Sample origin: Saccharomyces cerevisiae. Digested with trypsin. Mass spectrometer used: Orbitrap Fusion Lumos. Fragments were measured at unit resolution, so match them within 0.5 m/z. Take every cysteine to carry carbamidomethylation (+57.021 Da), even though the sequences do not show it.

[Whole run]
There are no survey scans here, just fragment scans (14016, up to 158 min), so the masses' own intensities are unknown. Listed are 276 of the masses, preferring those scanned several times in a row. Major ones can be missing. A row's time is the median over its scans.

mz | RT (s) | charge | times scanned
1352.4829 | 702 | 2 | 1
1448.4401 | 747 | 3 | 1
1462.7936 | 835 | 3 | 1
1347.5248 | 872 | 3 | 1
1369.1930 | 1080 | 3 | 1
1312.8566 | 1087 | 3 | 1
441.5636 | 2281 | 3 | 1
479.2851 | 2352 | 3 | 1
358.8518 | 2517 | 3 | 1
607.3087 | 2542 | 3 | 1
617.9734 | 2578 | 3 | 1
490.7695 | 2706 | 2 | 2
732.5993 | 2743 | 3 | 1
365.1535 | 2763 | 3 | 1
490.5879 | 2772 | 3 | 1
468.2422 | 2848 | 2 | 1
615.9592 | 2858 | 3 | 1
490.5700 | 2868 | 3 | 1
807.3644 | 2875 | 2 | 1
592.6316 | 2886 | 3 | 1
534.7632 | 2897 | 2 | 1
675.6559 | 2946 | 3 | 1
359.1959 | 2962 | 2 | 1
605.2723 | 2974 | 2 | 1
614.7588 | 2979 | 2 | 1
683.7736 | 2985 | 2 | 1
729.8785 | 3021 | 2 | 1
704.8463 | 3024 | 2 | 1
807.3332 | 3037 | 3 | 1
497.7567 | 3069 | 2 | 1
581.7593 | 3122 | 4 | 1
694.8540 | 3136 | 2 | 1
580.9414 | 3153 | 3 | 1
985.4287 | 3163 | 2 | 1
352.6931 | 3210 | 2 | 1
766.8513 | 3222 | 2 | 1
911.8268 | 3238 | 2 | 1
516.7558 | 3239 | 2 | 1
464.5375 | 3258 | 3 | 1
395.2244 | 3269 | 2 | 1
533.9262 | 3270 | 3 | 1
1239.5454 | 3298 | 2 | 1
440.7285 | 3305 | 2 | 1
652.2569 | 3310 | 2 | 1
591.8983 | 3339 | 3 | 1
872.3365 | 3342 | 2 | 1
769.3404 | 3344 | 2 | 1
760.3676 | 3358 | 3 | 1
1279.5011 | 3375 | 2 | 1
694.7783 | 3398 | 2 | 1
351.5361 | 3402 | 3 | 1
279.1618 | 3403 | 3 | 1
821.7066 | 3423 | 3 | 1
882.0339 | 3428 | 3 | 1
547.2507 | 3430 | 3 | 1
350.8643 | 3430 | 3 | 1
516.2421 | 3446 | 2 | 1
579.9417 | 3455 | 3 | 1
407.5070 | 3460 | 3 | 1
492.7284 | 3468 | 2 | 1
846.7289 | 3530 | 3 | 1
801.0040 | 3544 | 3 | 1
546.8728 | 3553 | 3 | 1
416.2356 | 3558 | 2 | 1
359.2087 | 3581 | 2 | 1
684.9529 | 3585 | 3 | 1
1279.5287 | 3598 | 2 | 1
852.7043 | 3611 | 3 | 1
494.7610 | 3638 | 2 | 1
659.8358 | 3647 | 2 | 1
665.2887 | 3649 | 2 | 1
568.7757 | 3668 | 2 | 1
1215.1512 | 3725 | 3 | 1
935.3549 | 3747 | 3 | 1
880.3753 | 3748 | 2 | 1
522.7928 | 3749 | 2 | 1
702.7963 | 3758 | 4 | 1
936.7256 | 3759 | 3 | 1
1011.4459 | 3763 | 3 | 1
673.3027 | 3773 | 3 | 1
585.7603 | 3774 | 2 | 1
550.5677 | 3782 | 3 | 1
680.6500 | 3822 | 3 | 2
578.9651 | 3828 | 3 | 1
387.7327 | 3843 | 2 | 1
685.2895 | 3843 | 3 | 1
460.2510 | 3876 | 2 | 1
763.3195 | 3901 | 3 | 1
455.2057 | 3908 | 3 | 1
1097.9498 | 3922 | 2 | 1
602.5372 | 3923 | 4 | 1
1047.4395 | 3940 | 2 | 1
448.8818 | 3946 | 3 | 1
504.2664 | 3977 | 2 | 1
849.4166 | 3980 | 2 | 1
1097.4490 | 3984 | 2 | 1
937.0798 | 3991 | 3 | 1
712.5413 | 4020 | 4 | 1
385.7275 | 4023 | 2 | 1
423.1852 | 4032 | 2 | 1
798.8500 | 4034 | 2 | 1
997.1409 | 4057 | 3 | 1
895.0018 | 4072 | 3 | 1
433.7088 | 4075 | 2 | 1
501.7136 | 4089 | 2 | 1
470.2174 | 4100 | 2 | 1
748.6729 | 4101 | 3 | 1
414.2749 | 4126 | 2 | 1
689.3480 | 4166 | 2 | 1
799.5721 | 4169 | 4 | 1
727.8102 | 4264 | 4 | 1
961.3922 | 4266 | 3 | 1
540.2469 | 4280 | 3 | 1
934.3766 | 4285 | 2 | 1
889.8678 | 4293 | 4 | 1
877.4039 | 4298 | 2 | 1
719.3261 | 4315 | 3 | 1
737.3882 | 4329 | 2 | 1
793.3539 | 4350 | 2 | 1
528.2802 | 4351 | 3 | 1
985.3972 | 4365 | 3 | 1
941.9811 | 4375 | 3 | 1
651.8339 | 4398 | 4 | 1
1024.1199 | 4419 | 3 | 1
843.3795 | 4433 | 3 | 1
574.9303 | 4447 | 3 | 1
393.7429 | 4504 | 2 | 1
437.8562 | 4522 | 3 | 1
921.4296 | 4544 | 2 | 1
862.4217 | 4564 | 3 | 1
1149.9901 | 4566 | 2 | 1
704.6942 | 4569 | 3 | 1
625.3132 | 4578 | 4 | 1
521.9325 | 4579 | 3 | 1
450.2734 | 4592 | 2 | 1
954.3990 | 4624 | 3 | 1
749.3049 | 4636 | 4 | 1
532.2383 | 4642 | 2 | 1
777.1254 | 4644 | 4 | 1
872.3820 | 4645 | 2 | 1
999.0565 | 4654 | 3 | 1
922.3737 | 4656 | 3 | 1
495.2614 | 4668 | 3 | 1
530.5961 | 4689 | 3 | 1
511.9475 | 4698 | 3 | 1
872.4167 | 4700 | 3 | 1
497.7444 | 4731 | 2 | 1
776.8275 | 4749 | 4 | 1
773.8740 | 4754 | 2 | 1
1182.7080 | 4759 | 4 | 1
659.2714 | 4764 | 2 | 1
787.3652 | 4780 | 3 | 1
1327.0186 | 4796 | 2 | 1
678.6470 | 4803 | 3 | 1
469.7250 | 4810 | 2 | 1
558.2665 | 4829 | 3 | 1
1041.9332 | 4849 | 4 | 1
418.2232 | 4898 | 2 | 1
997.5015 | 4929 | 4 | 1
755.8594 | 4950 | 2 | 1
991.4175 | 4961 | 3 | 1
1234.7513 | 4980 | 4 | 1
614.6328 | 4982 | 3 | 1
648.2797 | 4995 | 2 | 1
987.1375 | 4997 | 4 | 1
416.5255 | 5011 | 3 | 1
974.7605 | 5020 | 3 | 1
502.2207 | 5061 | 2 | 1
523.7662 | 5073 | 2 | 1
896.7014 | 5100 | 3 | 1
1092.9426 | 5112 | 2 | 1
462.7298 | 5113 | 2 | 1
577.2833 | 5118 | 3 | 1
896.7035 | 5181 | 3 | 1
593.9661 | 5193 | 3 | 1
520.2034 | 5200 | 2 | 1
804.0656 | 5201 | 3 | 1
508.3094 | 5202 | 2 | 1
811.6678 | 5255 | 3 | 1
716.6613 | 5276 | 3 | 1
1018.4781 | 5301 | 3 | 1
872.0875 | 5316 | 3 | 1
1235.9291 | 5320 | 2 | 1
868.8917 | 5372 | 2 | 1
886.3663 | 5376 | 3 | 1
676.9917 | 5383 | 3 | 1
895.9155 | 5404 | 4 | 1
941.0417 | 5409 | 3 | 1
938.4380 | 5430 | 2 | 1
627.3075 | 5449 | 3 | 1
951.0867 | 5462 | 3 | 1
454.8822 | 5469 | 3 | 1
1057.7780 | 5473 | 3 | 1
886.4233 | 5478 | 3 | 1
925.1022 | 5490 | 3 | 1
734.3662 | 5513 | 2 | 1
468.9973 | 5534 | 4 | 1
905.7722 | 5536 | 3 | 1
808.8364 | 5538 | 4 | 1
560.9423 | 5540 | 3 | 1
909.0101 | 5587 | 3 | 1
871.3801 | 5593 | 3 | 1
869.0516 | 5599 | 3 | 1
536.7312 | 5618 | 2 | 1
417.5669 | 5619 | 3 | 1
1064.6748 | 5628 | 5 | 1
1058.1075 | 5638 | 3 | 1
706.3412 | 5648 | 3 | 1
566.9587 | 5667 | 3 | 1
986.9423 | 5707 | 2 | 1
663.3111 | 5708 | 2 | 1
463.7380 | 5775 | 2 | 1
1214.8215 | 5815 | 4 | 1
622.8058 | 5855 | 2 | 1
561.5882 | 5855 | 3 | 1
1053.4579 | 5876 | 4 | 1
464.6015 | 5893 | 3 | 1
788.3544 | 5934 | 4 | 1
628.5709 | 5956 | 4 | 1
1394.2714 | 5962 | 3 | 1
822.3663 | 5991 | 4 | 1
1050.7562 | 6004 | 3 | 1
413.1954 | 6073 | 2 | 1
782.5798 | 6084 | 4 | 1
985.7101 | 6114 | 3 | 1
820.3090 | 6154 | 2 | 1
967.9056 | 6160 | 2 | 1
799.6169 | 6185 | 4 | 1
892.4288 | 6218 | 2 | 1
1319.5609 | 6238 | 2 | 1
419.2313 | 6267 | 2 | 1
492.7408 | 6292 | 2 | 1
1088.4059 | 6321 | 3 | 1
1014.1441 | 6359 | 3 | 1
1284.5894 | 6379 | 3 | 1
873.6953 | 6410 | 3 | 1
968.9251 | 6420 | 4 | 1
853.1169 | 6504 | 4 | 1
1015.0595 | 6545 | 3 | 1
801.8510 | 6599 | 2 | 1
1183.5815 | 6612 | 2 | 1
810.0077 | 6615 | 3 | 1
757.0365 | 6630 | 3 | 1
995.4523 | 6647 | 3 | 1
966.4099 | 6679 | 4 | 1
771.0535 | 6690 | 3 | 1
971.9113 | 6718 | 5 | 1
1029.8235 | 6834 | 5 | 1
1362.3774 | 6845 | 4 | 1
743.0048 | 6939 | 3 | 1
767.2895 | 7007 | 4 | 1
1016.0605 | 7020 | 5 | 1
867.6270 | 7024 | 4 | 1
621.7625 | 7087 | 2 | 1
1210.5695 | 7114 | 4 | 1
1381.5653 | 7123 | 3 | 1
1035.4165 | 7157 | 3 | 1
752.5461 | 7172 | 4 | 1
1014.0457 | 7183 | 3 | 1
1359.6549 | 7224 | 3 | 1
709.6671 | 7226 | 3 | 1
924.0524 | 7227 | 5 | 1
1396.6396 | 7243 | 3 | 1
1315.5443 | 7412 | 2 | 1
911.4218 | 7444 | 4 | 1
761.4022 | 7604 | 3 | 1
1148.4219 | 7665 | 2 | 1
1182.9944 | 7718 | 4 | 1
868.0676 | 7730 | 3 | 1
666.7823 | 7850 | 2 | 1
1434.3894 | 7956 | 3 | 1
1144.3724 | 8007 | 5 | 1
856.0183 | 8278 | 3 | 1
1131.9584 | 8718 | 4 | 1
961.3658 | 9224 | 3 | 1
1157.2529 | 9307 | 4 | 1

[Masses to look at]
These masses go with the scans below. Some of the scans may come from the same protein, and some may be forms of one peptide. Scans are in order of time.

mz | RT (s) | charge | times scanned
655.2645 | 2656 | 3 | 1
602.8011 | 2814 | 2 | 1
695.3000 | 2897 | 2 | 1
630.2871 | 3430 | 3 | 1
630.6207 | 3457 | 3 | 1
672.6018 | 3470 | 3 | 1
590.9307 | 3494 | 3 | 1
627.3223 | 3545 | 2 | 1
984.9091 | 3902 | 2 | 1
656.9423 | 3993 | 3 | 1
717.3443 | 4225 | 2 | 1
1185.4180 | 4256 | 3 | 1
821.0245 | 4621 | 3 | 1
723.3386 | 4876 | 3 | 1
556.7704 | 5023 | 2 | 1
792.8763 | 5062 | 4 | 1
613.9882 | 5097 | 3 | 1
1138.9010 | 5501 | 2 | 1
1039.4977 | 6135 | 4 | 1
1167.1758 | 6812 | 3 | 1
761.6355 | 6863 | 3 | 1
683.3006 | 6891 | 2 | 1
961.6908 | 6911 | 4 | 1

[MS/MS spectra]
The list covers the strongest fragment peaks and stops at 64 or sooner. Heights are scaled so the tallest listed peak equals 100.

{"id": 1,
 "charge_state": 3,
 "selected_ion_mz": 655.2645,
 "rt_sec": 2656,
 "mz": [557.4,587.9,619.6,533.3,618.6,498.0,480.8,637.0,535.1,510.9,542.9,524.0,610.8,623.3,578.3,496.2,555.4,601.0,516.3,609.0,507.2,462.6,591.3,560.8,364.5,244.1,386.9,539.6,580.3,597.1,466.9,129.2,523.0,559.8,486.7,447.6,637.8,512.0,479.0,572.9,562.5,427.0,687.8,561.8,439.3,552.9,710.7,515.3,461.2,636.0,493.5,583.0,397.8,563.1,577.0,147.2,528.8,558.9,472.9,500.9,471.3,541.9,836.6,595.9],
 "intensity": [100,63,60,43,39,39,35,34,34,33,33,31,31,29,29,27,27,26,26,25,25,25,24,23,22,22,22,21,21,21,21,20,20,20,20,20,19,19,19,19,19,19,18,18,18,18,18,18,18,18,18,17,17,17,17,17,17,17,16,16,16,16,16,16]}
Possible identities: unassigned

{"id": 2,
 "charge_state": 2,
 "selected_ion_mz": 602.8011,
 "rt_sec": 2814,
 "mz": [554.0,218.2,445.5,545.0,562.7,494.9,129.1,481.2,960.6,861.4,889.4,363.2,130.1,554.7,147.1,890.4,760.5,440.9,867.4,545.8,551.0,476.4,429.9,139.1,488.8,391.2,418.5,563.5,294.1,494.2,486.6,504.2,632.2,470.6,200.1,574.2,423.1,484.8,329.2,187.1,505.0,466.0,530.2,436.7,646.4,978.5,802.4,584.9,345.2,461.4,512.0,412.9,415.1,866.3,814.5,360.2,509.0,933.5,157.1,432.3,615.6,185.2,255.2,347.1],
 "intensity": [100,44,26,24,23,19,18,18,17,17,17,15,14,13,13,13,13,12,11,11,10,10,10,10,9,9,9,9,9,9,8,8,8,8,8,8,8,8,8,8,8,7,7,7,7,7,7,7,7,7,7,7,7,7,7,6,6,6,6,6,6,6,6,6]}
Possible identities:
1. RHS(+79.97)LGLNEAK, probability 0.99
From: Protein SSD1 (SSD1, P24276)
Assigned peaks: 554.0 is precursor-H3PO4++; 218.2 is y2; 445.5 is b8-H3PO4++; 129.1 is a1 or y1-H2O; 960.6 is b9-H3PO4; 889.4 is b8-H3PO4; 363.2 is b3-H3PO4; 147.1 is y1; 760.5 is b7-H3PO4; 476.4 is b4-H3PO4; 429.9 is b7++; 294.1 is b2; 200.1 is y2-H2O; 574.2 is b4 or y5; 329.2 is y3-H2O; 646.4 is b6-H3PO4; 347.1 is y3

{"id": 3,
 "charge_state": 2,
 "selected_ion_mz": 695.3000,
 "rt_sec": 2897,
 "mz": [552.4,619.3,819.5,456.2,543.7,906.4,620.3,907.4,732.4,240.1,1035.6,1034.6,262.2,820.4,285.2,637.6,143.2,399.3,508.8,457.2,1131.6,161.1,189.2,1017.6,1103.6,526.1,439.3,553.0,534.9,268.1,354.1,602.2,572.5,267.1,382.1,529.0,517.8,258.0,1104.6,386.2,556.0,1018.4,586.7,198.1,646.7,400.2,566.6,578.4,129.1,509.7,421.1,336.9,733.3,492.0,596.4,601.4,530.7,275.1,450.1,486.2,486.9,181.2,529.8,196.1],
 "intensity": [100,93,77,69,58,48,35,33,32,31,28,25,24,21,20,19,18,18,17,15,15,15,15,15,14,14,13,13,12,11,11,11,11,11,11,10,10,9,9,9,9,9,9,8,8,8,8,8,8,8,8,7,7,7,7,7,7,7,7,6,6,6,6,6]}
Possible identities:
1. TSS(+79.97)QSSIYGHSR, probability 0.95
From: Protein SSD1 (SSD1, P24276)
Assigned peaks: 552.4 is y10-H3PO4++; 619.3 is y5; 819.5 is y7; 456.2 is y4; 906.4 is y8; 620.3 is y5 isotope; 907.4 is y8 isotope; 732.4 is y6; 1034.6 is y9; 262.2 is y2; 820.4 is y7 isotope; 399.3 is y3; 457.2 is y4 isotope; 161.1 is a2; 189.2 is b2; 1103.6 is y10-H3PO4; 439.3 is y4-NH3; 602.2 is y5-NH3; 517.8 is y9++; 258.0 is b3-H3PO4; 1104.6 is y10-H3PO4 isotope; 386.2 is b4-H3PO4; 646.7 is precursor-H3PO4++; 733.3 is y6 isotope

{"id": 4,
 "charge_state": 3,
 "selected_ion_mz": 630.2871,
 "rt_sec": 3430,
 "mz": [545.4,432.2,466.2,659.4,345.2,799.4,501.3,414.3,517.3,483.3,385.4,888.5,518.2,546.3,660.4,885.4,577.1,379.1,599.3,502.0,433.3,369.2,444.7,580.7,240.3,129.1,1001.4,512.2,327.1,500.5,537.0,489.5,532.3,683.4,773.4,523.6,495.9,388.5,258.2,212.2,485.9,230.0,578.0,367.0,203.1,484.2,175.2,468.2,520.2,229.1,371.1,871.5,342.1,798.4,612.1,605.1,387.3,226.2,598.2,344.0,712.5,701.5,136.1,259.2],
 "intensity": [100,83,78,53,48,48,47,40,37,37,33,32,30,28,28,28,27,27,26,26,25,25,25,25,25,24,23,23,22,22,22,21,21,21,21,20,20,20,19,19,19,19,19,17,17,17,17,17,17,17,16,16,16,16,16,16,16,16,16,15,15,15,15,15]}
Possible identities:
1. RSSTINNDSDSLSS(+79.97)PTK, probability 0.90
From: Protein SSD1 (SSD1, P24276)
Assigned peaks: 545.4 is b5; 432.2 is b4; 659.4 is b6; 345.2 is y3; 799.4 is y7; 501.3 is y9++; 414.3 is y4-H3PO4; 888.5 is b8; 546.3 is b5 isotope; 660.4 is b6 isotope; 599.3 is y5; 433.3 is b4 isotope; 444.7 is b8++; 129.1 is a1 or y1-H2O; 1001.4 is y9; 512.2 is y4; 773.4 is b7; 387.3 is b7++; 226.2 is b2-H2O; 712.5 is y6; 701.5 is y7-H3PO4

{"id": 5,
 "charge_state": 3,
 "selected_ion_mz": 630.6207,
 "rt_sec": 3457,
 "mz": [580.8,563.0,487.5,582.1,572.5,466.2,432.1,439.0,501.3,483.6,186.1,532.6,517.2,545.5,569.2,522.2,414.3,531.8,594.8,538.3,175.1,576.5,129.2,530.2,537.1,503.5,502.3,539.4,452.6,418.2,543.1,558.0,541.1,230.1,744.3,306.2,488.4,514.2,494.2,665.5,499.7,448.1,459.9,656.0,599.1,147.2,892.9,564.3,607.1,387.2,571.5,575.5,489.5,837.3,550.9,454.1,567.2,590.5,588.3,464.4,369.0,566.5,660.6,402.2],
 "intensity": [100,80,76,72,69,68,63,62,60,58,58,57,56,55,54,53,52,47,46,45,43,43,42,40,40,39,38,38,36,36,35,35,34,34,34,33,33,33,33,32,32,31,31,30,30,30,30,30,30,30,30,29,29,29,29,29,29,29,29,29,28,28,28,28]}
Possible identities:
1. RSSTINNDSDSLSSPT(+79.97)K picked at isotope +1, probability 0.30
2. RSSTINNDSDSLSS(+79.97)PTK picked at isotope +1, probability 0.10
3. other, probability 0.60
Localization is not certain.
From: Protein SSD1 (SSD1, P24276), if the peptide is right
Assigned peaks (best match): 432.1 is b4; 501.3 is y9++ or y5-H3PO4; 414.3 is y4-H3PO4 or b4-H2O; 129.2 is a1 or y1-H2O; 599.1 is y5; 147.2 is y1; 387.2 is b7++

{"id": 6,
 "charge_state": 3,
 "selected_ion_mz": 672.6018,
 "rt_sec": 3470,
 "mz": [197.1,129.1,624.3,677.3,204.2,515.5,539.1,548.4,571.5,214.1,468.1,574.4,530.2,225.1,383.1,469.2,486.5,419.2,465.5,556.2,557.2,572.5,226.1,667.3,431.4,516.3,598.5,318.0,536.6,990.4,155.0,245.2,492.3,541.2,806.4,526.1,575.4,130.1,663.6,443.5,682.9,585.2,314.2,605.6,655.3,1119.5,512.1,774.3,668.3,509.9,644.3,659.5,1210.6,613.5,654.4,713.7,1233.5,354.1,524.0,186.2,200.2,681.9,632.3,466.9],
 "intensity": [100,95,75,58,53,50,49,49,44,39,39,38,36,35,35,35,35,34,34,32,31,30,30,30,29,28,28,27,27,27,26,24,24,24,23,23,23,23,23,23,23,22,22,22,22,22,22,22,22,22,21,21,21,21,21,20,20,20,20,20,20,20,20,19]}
Possible identities:
1. QIEDAQNES(+79.97)DEEETNGK, probability 0.99
From: Actin cytoskeleton-regulatory complex protein PAN1 (PAN1, P32521)
Assigned peaks: 129.1 is y1-H2O; 677.3 is y6; 204.2 is y2; 539.1 is b9-H2O++ or b5-H2O; 548.4 is b9++ or y5; 214.1 is a2; 225.1 is b2-NH3; 419.2 is y4; 318.0 is y3; 990.4 is y9-H3PO4; 806.4 is y7; 605.6 is b10++; 1119.5 is y10-H3PO4; 774.3 is y14-H3PO4++; 1210.6 is b10; 1233.5 is y11-H3PO4; 354.1 is b3-NH3; 186.2 is y2-H2O or b3++

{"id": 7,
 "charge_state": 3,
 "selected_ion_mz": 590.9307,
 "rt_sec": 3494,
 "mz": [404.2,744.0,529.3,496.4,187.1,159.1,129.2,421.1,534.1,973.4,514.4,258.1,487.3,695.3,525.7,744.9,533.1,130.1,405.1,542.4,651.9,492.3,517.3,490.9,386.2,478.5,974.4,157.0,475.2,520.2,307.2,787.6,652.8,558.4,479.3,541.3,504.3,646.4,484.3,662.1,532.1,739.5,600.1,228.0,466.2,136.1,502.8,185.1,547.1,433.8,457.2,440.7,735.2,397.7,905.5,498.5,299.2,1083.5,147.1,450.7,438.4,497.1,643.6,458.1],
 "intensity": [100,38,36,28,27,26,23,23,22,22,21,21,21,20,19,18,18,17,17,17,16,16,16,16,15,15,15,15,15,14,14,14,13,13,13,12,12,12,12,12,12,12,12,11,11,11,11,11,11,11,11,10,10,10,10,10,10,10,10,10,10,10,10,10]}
Possible identities:
1. VSPSNSKS(+79.97)EEELPCK, probability 0.95
From: Polyphosphatidylinositol phosphatase INP52 (INP52, P50942)
Assigned peaks: 404.2 is y3; 744.0 is y13-H3PO4++ or y12++; 529.3 is y13+++; 187.1 is b2; 159.1 is a2; 973.4 is y8-H3PO4; 514.4 is b10-H3PO4++; 405.1 is y3 isotope; 651.9 is y11-H3PO4++; 517.3 is y4; 974.4 is y8-H3PO4 isotope; 307.2 is y2; 787.6 is y14-H3PO4++; 646.4 is y5; 600.1 is y9++; 147.1 is y1

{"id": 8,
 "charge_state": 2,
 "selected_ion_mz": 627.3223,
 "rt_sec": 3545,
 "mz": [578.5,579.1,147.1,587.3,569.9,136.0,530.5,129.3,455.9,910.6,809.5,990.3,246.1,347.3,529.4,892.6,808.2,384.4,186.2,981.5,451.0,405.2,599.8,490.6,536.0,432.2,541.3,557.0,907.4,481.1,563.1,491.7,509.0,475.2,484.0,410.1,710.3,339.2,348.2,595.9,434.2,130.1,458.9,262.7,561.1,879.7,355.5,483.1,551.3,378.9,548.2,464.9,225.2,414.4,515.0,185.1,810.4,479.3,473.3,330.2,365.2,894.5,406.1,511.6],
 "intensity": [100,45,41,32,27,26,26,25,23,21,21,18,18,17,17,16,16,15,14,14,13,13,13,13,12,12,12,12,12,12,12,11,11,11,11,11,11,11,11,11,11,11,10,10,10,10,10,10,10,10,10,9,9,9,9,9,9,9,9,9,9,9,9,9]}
Possible identities:
1. RIS(+79.97)GGEAGVTVK, probability 0.99
From: Protein SSD1 (SSD1, P24276)
Assigned peaks: 578.5 is precursor-H3PO4++; 147.1 is y1; 910.6 is b10-H3PO4; 809.5 is b9-H3PO4; 246.1 is y2; 347.3 is y3; 808.2 is b8; 907.4 is b9; 710.3 is b8-H3PO4; 339.2 is b3-H3PO4; 551.3 is b5; 810.4 is b9-H3PO4 isotope; 330.2 is y3-NH3

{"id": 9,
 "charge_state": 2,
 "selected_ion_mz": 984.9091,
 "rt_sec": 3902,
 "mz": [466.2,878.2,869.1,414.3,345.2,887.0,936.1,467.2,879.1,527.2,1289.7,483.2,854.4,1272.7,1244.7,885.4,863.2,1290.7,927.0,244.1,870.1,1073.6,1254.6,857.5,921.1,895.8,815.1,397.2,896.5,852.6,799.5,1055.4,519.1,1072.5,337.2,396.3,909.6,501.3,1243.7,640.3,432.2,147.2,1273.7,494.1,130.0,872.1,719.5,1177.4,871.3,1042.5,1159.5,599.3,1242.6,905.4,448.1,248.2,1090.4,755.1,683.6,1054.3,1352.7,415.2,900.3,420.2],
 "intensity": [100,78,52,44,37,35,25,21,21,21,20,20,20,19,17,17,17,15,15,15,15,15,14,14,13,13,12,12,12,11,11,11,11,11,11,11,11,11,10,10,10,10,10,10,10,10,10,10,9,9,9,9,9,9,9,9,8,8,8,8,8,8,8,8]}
Possible identities:
1. RSSTINNDSDSLS(+79.97)S(+79.97)PTK, probability 0.60
2. RSSTINNDSDS(+79.97)LSS(+79.97)PTK, probability 0.20
3. RSSTINNDS(+79.97)DSLSS(+79.97)PTK, probability 0.10
Localization is not certain.
From: Protein SSD1 (SSD1, P24276)
Assigned peaks (best match): 414.3 is y4-H3PO4 or b4-H2O; 345.2 is y3; 936.1 is precursor-H3PO4++; 527.2 is b5-H2O; 1272.7 is b12-H2O; 863.2 is b16-H3PO4++ or y15++; 244.1 is b2; 1073.6 is b10-NH3; 896.5 is y8-H3PO4; 1072.5 is b10-H2O; 432.2 is b4; 147.2 is y1; 1273.7 is b12-H2O isotope; 494.1 is y4-H2O; 1177.4 is b11; 1159.5 is b11-H2O; 248.2 is y2; 1090.4 is b10

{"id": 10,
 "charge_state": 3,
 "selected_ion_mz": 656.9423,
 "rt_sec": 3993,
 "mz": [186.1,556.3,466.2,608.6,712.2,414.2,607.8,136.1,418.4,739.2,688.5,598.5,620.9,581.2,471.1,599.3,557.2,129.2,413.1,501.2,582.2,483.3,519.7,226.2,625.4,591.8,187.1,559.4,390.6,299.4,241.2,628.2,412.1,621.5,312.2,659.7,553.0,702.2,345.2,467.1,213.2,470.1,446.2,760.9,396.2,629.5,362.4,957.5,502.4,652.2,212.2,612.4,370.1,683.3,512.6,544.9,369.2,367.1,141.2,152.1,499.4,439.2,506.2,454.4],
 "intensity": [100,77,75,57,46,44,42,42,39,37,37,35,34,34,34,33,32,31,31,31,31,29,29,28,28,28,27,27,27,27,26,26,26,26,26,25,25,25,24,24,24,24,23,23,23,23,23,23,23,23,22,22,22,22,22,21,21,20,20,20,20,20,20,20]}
Possible identities:
1. RS(+79.97)STINNDSDSLSS(+79.97)PTK, probability 0.15
2. RSSTINNDS(+79.97)DSLSS(+79.97)PTK, probability 0.10
3. RSS(+79.97)TINNDSDSLSS(+79.97)PTK, probability 0.10
4. RSST(+79.97)INNDSDSLSS(+79.97)PTK, probability 0.10
5. other, probability 0.55
Localization is not certain.
From: Protein SSD1 (SSD1, P24276), if the peptide is right
Assigned peaks (best match): 712.2 is y6; 414.2 is b4-H3PO4 or y4-H3PO4; 739.2 is b6; 129.2 is a1 or y1-H2O; 501.2 is y9++ or y5-H3PO4; 226.2 is b2-H3PO4; 625.4 is b5; 345.2 is y3; 629.5 is b11++; 370.1 is b6++

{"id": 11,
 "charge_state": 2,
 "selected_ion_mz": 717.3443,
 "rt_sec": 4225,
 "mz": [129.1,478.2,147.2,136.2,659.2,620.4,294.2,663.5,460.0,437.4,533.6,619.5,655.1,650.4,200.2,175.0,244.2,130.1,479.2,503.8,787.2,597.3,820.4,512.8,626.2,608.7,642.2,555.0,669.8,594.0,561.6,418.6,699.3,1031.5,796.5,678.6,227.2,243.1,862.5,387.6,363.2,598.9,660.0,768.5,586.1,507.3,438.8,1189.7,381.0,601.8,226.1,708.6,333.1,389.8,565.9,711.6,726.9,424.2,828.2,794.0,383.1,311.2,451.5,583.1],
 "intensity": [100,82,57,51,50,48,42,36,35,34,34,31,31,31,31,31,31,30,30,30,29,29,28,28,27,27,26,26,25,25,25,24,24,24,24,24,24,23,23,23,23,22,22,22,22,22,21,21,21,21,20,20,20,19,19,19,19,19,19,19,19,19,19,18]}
Possible identities:
1. KAS(+79.97)SSTSNLPSFK, probability 0.35
2. KASS(+79.97)STSNLPSFK, probability 0.20
3. KASSS(+79.97)TSNLPSFK, probability 0.15
4. KASSSTS(+79.97)NLPSFK, probability 0.15
Localization is not certain.
From: Fe-S cluster assembly protein DRE2 (DRE2, P36152)
Assigned peaks (best match): 129.1 is y1-H2O; 478.2 is y4; 147.2 is y1; 294.2 is y2; 200.2 is b2; 479.2 is y4 isotope; 642.2 is b6; 363.2 is y3-H2O; 1189.7 is b12-H3PO4; 381.0 is y3; 708.6 is precursor-H2O++

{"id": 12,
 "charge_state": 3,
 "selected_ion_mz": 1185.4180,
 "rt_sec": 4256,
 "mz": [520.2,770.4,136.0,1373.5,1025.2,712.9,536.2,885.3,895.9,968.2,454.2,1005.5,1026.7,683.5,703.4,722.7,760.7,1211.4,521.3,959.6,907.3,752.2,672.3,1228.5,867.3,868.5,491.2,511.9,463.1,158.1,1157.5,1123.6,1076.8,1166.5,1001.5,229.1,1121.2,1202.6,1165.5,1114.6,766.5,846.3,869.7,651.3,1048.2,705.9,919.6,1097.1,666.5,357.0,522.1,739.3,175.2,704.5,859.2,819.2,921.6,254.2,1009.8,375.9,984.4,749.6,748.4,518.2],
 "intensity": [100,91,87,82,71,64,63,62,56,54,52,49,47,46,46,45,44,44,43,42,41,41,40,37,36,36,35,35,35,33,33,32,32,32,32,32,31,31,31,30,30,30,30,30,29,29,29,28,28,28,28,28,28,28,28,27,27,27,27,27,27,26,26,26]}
Possible identities: no peptide assigned

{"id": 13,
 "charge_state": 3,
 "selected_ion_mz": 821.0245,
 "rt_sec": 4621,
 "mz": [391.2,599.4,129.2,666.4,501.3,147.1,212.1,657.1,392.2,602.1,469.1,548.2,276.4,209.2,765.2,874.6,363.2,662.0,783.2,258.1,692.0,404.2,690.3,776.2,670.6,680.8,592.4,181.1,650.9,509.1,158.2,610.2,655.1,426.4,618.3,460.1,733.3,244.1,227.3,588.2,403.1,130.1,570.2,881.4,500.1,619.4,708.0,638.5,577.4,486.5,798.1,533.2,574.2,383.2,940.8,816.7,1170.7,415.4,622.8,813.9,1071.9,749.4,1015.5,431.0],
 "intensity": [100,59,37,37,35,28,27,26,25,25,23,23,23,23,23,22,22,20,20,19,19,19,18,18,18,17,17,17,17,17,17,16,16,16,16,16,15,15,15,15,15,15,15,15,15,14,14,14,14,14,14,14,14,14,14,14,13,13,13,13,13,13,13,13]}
Possible identities:
1. HAPPPVPNETDNDS(+79.97)QYVQDEK picked at isotope +1, probability 0.45
2. HAPPPVPNET(+79.97)DNDSQYVQDEK picked at isotope +1, probability 0.30
3. HAPPPVPNETDNDSQY(+79.97)VQDEK picked at isotope +1, probability 0.20
Localization is not certain.
From: Oxysterol-binding protein homolog 2 (OSH2, Q12451)
Assigned peaks (best match): 391.2 is y3; 599.4 is b6; 129.2 is y1-H2O; 501.3 is y4-H2O; 147.1 is y1; 392.2 is y3 isotope; 209.2 is b2; 662.0 is y11-H3PO4++; 776.2 is b14++; 181.1 is a2; 618.3 is y5

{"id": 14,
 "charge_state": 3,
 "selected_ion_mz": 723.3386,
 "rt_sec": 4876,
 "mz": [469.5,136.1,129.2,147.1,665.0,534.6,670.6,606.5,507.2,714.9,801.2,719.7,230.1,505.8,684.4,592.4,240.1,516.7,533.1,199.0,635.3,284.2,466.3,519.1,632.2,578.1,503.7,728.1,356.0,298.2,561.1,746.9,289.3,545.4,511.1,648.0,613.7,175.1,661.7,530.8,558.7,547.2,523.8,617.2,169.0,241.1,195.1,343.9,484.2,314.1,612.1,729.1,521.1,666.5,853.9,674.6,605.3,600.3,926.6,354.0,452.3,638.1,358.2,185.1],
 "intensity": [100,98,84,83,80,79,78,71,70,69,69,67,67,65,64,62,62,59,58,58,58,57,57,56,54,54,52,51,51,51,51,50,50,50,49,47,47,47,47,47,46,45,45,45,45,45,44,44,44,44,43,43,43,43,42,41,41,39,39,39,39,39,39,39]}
Possible identities:
1. TQGS(+79.97)LPEASQYYQHTLHK, probability 0.45
2. T(+79.97)QGSLPEASQYYQHTLHK, probability 0.30
3. TQGSLPEASQY(+79.97)YQHTLHK, probability 0.10
4. other, probability 0.15
Localization is not certain.
From: Oxysterol-binding protein homolog 2 (OSH2, Q12451)
Assigned peaks (best match): 136.1 is Y immonium; 147.1 is y1; 230.1 is b2; 635.3 is y5; 284.2 is y2; 926.6 is y7

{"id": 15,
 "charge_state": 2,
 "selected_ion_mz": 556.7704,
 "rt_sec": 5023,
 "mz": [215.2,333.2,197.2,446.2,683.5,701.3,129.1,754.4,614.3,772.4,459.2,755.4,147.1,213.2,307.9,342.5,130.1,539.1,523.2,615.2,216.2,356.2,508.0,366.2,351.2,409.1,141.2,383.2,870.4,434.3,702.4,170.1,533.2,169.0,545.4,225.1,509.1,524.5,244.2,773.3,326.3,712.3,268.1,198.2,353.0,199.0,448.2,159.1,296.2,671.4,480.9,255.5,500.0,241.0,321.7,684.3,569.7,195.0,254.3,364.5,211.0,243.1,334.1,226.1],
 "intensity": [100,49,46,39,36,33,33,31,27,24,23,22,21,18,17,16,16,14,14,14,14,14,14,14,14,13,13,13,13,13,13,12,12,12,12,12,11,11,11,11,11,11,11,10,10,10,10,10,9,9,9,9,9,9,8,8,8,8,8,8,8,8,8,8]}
Possible identities:
1. EIASS(+79.97)VIGEK, probability 0.90
2. EIAS(+79.97)SVIGEK, probability 0.10
Localization is not certain.
From: Oxysterol-binding protein homolog 2 (OSH2, Q12451)
Assigned peaks (best match): 215.2 is a2; 333.2 is y3; 446.2 is y4; 701.3 is y7-H3PO4; 129.1 is y1-H2O; 614.3 is y6-H3PO4; 772.4 is y8-H3PO4; 147.1 is y1; 615.2 is y6-H3PO4 isotope; 508.0 is precursor-H3PO4++; 383.2 is b4-H2O; 870.4 is y8; 702.4 is y7-H3PO4 isotope; 545.4 is y5; 225.1 is b2-H2O; 773.3 is y8-H3PO4 isotope; 712.3 is y6; 296.2 is b3-H2O; 243.1 is b2

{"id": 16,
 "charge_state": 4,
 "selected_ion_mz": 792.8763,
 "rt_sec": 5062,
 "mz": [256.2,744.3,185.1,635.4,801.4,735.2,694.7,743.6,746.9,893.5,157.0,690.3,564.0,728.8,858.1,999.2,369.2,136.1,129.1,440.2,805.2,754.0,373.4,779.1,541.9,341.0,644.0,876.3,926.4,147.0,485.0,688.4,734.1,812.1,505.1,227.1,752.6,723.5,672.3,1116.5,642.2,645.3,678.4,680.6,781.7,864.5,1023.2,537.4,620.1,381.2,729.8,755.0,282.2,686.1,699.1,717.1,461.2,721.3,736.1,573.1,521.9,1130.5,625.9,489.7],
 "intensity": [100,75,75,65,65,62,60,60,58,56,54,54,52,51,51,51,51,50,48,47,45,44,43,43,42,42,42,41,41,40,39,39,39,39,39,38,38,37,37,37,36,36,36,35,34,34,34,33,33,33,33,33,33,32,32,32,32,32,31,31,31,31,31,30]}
Possible identities:
1. SPALISHSKT(+79.97)QGS(+79.97)LPEASQYYQHTLHK, probability 0.20
2. SPALIS(+79.97)HS(+79.97)KTQGSLPEASQYYQHTLHK, probability 0.15
3. SPALIS(+79.97)HSKTQGS(+79.97)LPEASQYYQHTLHK, probability 0.15
4. SPALIS(+79.97)HSKT(+79.97)QGSLPEASQYYQHTLHK, probability 0.15
5. other, probability 0.35
Localization is not certain.
From: Oxysterol-binding protein homolog 2 (OSH2, Q12451), if the peptide is right
Assigned peaks (best match): 256.2 is b3; 185.1 is b2; 635.4 is y5; 801.4 is y13++; 157.0 is a2; 858.1 is y14++; 369.2 is b4; 136.1 is Y immonium; 926.4 is y7; 147.0 is y1

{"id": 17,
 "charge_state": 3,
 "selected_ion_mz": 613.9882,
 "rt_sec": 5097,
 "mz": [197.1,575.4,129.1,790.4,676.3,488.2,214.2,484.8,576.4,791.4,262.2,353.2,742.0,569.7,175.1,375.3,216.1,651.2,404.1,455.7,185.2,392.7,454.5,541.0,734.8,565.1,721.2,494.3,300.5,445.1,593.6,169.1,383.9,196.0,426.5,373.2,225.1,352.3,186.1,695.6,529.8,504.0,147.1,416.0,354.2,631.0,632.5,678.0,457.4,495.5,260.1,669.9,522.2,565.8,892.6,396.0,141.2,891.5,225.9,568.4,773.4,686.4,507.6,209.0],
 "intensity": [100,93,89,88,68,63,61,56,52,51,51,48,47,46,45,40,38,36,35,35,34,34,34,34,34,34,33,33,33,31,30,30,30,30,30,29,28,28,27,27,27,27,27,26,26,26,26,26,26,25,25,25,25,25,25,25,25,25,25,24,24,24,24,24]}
Possible identities:
1. QLQGKNS(+79.97)LTNTSILSR, probability 0.95
From: Phosphatidylinositol 4,5-bisphosphate-binding protein SLM1 (SLM1, P40485)
Assigned peaks: 575.4 is y5; 790.4 is y7; 676.3 is y6; 488.2 is y4; 214.2 is a2; 791.4 is y7 isotope; 262.2 is y2; 175.1 is y1; 375.3 is y3; 426.5 is b8-H3PO4++; 225.1 is b2-NH3; 396.0 is y7++; 891.5 is y8; 773.4 is y7-NH3

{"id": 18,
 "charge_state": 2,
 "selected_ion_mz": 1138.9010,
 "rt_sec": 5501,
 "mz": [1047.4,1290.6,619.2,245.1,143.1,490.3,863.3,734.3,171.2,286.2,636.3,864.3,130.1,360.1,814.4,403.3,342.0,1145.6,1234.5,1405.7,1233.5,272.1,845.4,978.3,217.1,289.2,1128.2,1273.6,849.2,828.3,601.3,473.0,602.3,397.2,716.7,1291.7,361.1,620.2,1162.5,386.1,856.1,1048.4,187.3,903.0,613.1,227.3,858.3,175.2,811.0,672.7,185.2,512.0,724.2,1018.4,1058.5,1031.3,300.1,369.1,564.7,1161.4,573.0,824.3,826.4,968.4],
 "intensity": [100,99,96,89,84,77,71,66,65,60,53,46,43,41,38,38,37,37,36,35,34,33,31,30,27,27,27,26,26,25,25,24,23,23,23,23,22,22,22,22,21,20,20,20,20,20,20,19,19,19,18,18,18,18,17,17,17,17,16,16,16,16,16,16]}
Possible identities:
1. GLDEDEDDGWS(+79.97)DEDESNNR, probability 0.99
From: Actin cytoskeleton-regulatory complex protein PAN1 (PAN1, P32521)
Assigned peaks: 1047.4 is y9-H3PO4; 1290.6 is y11-H3PO4; 619.2 is y5; 143.1 is a2; 490.3 is y4; 863.3 is y7; 734.3 is y6; 171.2 is b2; 286.2 is b3; 864.3 is y7 isotope; 403.3 is y3; 1145.6 is y9; 1405.7 is y12-H3PO4; 1233.5 is y10-H3PO4; 978.3 is y8; 289.2 is y2; 601.3 is y5-H2O; 397.2 is b4-H2O; 1291.7 is y11-H3PO4 isotope; 620.2 is y5 isotope; 1048.4 is y9-H3PO4 isotope; 175.2 is y1

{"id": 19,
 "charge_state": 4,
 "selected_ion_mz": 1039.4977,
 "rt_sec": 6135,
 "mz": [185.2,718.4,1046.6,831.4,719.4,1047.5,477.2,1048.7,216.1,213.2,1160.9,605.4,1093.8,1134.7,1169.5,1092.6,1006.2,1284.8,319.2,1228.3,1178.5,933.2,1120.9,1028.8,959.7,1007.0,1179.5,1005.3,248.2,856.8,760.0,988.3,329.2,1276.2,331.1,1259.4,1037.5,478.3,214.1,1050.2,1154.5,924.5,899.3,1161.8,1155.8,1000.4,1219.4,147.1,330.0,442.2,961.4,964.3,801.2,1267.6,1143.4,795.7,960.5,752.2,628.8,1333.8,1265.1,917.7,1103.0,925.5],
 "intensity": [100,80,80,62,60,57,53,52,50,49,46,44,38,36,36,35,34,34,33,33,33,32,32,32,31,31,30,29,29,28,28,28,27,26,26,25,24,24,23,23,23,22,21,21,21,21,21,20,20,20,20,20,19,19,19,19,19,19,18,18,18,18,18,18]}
Possible identities:
1. VISQDTQPHQQKS(+79.97)PSHDNEAGSVDNSEISQLLQSAATK, probability 0.65
2. VISQDTQPHQQKSPS(+79.97)HDNEAGSVDNSEISQLLQSAATK, probability 0.10
3. other, probability 0.25
Localization is not certain.
From: DNA-binding protein REB1 (REB1, P21538), if the peptide is right
Assigned peaks (best match): 185.2 is a2; 718.4 is y7; 1046.6 is y10; 831.4 is y8; 1047.5 is y10 isotope; 477.2 is y5; 213.2 is b2; 605.4 is y6; 1134.7 is b10; 1284.8 is b24-H3PO4++; 319.2 is y3; 959.7 is y9; 248.2 is y2; 1276.2 is b23++; 1037.5 is b28+++; 1154.5 is b20++; 924.5 is y18++; 147.1 is y1; 960.5 is y9 isotope; 1333.8 is b24++

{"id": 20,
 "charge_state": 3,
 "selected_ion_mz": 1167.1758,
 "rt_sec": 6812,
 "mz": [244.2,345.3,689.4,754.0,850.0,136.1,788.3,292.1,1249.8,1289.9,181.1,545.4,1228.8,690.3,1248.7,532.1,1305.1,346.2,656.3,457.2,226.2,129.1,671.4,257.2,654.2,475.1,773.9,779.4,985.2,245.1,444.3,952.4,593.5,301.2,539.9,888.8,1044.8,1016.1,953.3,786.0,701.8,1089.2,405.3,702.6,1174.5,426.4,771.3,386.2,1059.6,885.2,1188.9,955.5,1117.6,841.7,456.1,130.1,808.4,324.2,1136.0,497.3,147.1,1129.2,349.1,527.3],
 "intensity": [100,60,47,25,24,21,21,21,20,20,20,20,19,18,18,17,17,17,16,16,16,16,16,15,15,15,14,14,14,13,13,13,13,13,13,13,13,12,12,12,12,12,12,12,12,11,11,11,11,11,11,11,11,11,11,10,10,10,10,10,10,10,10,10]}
Possible identities:
1. YQLSNANSTMVENDENDDINS(+79.97)NYVGSTVTPK, probability 0.30
2. YQLSNANS(+79.97)TMVENDENDDINSNYVGSTVTPK, probability 0.25
3. YQLS(+79.97)NANSTMVENDENDDINSNYVGSTVTPK, probability 0.20
4. YQLSNANST(+79.97)MVENDENDDINSNYVGSTVTPK, probability 0.15
Localization is not certain.
From: Phosphatidylinositol 4,5-bisphosphate-binding protein SLM1 (SLM1, P40485)
Assigned peaks (best match): 244.2 is y2; 345.3 is y3; 689.4 is y7; 136.1 is Y immonium; 788.3 is y8 or y14++; 292.1 is b2; 545.4 is y5; 690.3 is y7 isotope; 1248.7 is y12-H3PO4; 226.2 is y2-H2O; 129.1 is y1-H2O; 671.4 is y7-H2O; 444.3 is y4; 405.3 is b3; 147.1 is y1; 527.3 is y5-H2O

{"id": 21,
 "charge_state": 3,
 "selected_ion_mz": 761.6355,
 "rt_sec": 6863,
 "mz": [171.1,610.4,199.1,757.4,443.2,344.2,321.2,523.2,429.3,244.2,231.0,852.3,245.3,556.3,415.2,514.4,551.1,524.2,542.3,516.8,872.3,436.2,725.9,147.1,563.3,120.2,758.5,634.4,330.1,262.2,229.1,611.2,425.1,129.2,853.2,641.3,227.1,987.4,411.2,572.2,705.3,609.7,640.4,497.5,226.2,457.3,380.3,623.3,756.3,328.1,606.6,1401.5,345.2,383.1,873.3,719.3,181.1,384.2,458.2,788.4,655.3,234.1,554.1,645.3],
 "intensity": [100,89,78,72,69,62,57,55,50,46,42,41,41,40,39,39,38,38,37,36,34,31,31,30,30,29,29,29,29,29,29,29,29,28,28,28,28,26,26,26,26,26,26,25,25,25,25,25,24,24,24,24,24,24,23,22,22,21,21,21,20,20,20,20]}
Possible identities:
1. VVDDLIEDS(+79.97)DDDDFSSDSSK, probability 0.99
From: Fe-S cluster assembly protein DRE2 (DRE2, P36152)
Assigned peaks: 171.1 is a2; 610.4 is y6; 199.1 is b2; 757.4 is y7; 321.2 is y3; 523.2 is y5; 429.3 is b4; 542.3 is b5; 872.3 is y8; 436.2 is y4; 147.1 is y1; 120.2 is F immonium; 758.5 is y7 isotope; 262.2 is y5++; 129.2 is y1-H2O; 987.4 is y9; 411.2 is b4-H2O; 1401.5 is y13-H3PO4; 873.3 is y8 isotope; 181.1 is b2-H2O; 788.4 is b14-H3PO4++; 655.3 is b6; 234.1 is y2

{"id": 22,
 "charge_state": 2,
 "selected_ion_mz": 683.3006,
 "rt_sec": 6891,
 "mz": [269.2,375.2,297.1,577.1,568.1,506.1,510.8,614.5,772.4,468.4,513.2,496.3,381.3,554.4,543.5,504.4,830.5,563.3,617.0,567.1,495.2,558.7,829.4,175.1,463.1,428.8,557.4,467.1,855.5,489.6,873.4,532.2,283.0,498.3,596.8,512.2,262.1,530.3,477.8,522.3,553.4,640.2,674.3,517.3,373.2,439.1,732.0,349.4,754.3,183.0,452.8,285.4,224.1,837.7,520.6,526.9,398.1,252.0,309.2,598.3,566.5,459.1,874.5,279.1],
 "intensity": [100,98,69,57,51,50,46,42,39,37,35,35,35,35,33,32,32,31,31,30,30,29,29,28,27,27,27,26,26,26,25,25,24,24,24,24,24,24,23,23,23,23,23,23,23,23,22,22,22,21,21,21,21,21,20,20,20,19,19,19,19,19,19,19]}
Relative to scan 17, this peptide measures about 474.36 Da lighter. Shared peaks include that scan's y1, y2 and y3.
Possible identities:
1. NS(+79.97)LTNTS(+79.97)ILSR, probability 0.80
2. NS(+79.97)LTNT(+79.97)SILSR, probability 0.15
Localization is not certain.
From: Phosphatidylinositol 4,5-bisphosphate-binding protein SLM1 (SLM1, P40485)
Assigned peaks (best match): 375.2 is y3; 297.1 is b3-H3PO4; 772.4 is y7-H3PO4; 496.3 is b4; 175.1 is y1; 557.4 is y5-H3PO4; 873.4 is y8-H3PO4; 512.2 is b5-H3PO4; 262.1 is y2; 674.3 is precursor-H2O++; 398.1 is b4-H3PO4

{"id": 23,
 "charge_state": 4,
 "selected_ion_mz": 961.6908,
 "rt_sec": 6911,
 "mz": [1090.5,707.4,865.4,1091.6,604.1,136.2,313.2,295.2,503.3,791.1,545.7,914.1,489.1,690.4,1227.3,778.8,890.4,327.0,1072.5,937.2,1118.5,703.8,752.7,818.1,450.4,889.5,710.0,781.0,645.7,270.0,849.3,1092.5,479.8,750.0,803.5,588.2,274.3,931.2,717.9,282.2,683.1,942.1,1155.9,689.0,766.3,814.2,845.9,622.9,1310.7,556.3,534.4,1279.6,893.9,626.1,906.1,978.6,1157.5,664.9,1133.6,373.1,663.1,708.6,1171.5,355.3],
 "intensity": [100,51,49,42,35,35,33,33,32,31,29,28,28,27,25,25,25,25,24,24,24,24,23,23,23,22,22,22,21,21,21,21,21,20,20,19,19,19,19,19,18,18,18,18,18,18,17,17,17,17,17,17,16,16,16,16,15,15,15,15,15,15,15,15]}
Possible identities:
1. WTNDHPSS(+79.97)PSQYQYPSQPALSTSIPSQAPSFSNR picked at isotope +1, probability 0.20
2. WTNDHPSSPSQY(+79.97)QYPSQPALSTSIPSQAPSFSNR picked at isotope +1, probability 0.20
3. WTNDHPSSPSQYQY(+79.97)PSQPALSTSIPSQAPSFSNR picked at isotope +1, probability 0.15
4. WT(+79.97)NDHPSSPSQYQYPSQPALSTSIPSQAPSFSNR picked at isotope +1, probability 0.10
5. other, probability 0.35
Localization is not certain.
From: Vacuolar amino acid transporter 3 (AVT3, P36062), if the peptide is right
Assigned peaks (best match): 1090.5 is y10; 707.4 is y6; 1091.6 is y10 isotope; 136.2 is Y immonium; 690.4 is y6-NH3; 1072.5 is y10-H2O; 937.2 is precursor-H3PO4++++; 889.5 is y8-NH3; 978.6 is b16++; 708.6 is y6 isotope; 1171.5 is b10-H2O

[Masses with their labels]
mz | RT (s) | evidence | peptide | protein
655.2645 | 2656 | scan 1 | unlabelled | -
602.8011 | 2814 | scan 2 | RHS(+79.97)LGLNEAK | SSD1
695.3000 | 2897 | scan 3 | TSS(+79.97)QSSIYGHSR | SSD1
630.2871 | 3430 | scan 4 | RSSTINNDSDSLSS(+79.97)PTK | SSD1
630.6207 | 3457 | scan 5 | RSSTINNDSDSLSSPT(+79.97)K picked at isotope +1 (only a guess) | SSD1, if the peptide is right
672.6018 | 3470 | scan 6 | QIEDAQNES(+79.97)DEEETNGK | PAN1
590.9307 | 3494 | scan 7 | VSPSNSKS(+79.97)EEELPCK | INP52
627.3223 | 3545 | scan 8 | RIS(+79.97)GGEAGVTVK | SSD1
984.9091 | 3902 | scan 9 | RSSTINNDSDSLS(+79.97)S(+79.97)PTK (site uncertain) | SSD1
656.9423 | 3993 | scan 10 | RS(+79.97)STINNDSDSLSS(+79.97)PTK (only a guess) | SSD1, if the peptide is right
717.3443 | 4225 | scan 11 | KAS(+79.97)SSTSNLPSFK (site uncertain) | DRE2
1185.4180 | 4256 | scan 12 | unlabelled | -
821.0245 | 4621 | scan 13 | HAPPPVPNETDNDS(+79.97)QYVQDEK picked at isotope +1 (site uncertain) | OSH2
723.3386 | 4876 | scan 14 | TQGS(+79.97)LPEASQYYQHTLHK (site uncertain) | OSH2
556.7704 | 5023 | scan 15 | EIASS(+79.97)VIGEK (site uncertain) | OSH2
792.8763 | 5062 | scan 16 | SPALISHSKT(+79.97)QGS(+79.97)LPEASQYYQHTLHK (only a guess) | OSH2, if the peptide is right
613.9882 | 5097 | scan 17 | QLQGKNS(+79.97)LTNTSILSR | SLM1
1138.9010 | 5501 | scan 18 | GLDEDEDDGWS(+79.97)DEDESNNR | PAN1
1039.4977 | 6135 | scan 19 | VISQDTQPHQQKS(+79.97)PSHDNEAGSVDNSEISQLLQSAATK (uncertain) | REB1, if the peptide is right
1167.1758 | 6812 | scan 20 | YQLSNANSTMVENDENDDINS(+79.97)NYVGSTVTPK (site uncertain) | SLM1
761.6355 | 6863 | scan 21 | VVDDLIEDS(+79.97)DDDDFSSDSSK | DRE2
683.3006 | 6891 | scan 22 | NS(+79.97)LTNTS(+79.97)ILSR (site uncertain) | SLM1
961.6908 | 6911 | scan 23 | WTNDHPSS(+79.97)PSQYQYPSQPALSTSIPSQAPSFSNR picked at isotope +1 (only a guess) | AVT3, if the peptide is right

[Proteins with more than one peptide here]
- Scans 2, 3, 4, 8 and 9: 4 peptides of Protein SSD1 (SSD1, P24276). These scans cover residues 150-171, 181-192 and 479-495 of its 1250 residues. Scans 5 and 10 may belong here too.
- Scans 6 and 18: 2 peptides of Actin cytoskeleton-regulatory complex protein PAN1 (PAN1, P32521). These scans cover residues 1172-1188 and 1271-1289 of its 1480 residues.
- Scans 11 and 21: 2 peptides of Fe-S cluster assembly protein DRE2 (DRE2, P36152). These scans cover residues 154-166 and 198-217 of its 348 residues.
- Scans 13, 14 and 15: 3 peptides of Oxysterol-binding protein homolog 2 (OSH2, Q12451). These scans cover residues 419-436, 774-794 and 844-853 of its 1283 residues. Scan 16 may belong here too.
- Scans 17, 20 and 22: 3 peptides of Phosphatidylinositol 4,5-bisphosphate-binding protein SLM1 (SLM1, P40485). These scans cover residues 139-154 and 616-646 of its 686 residues.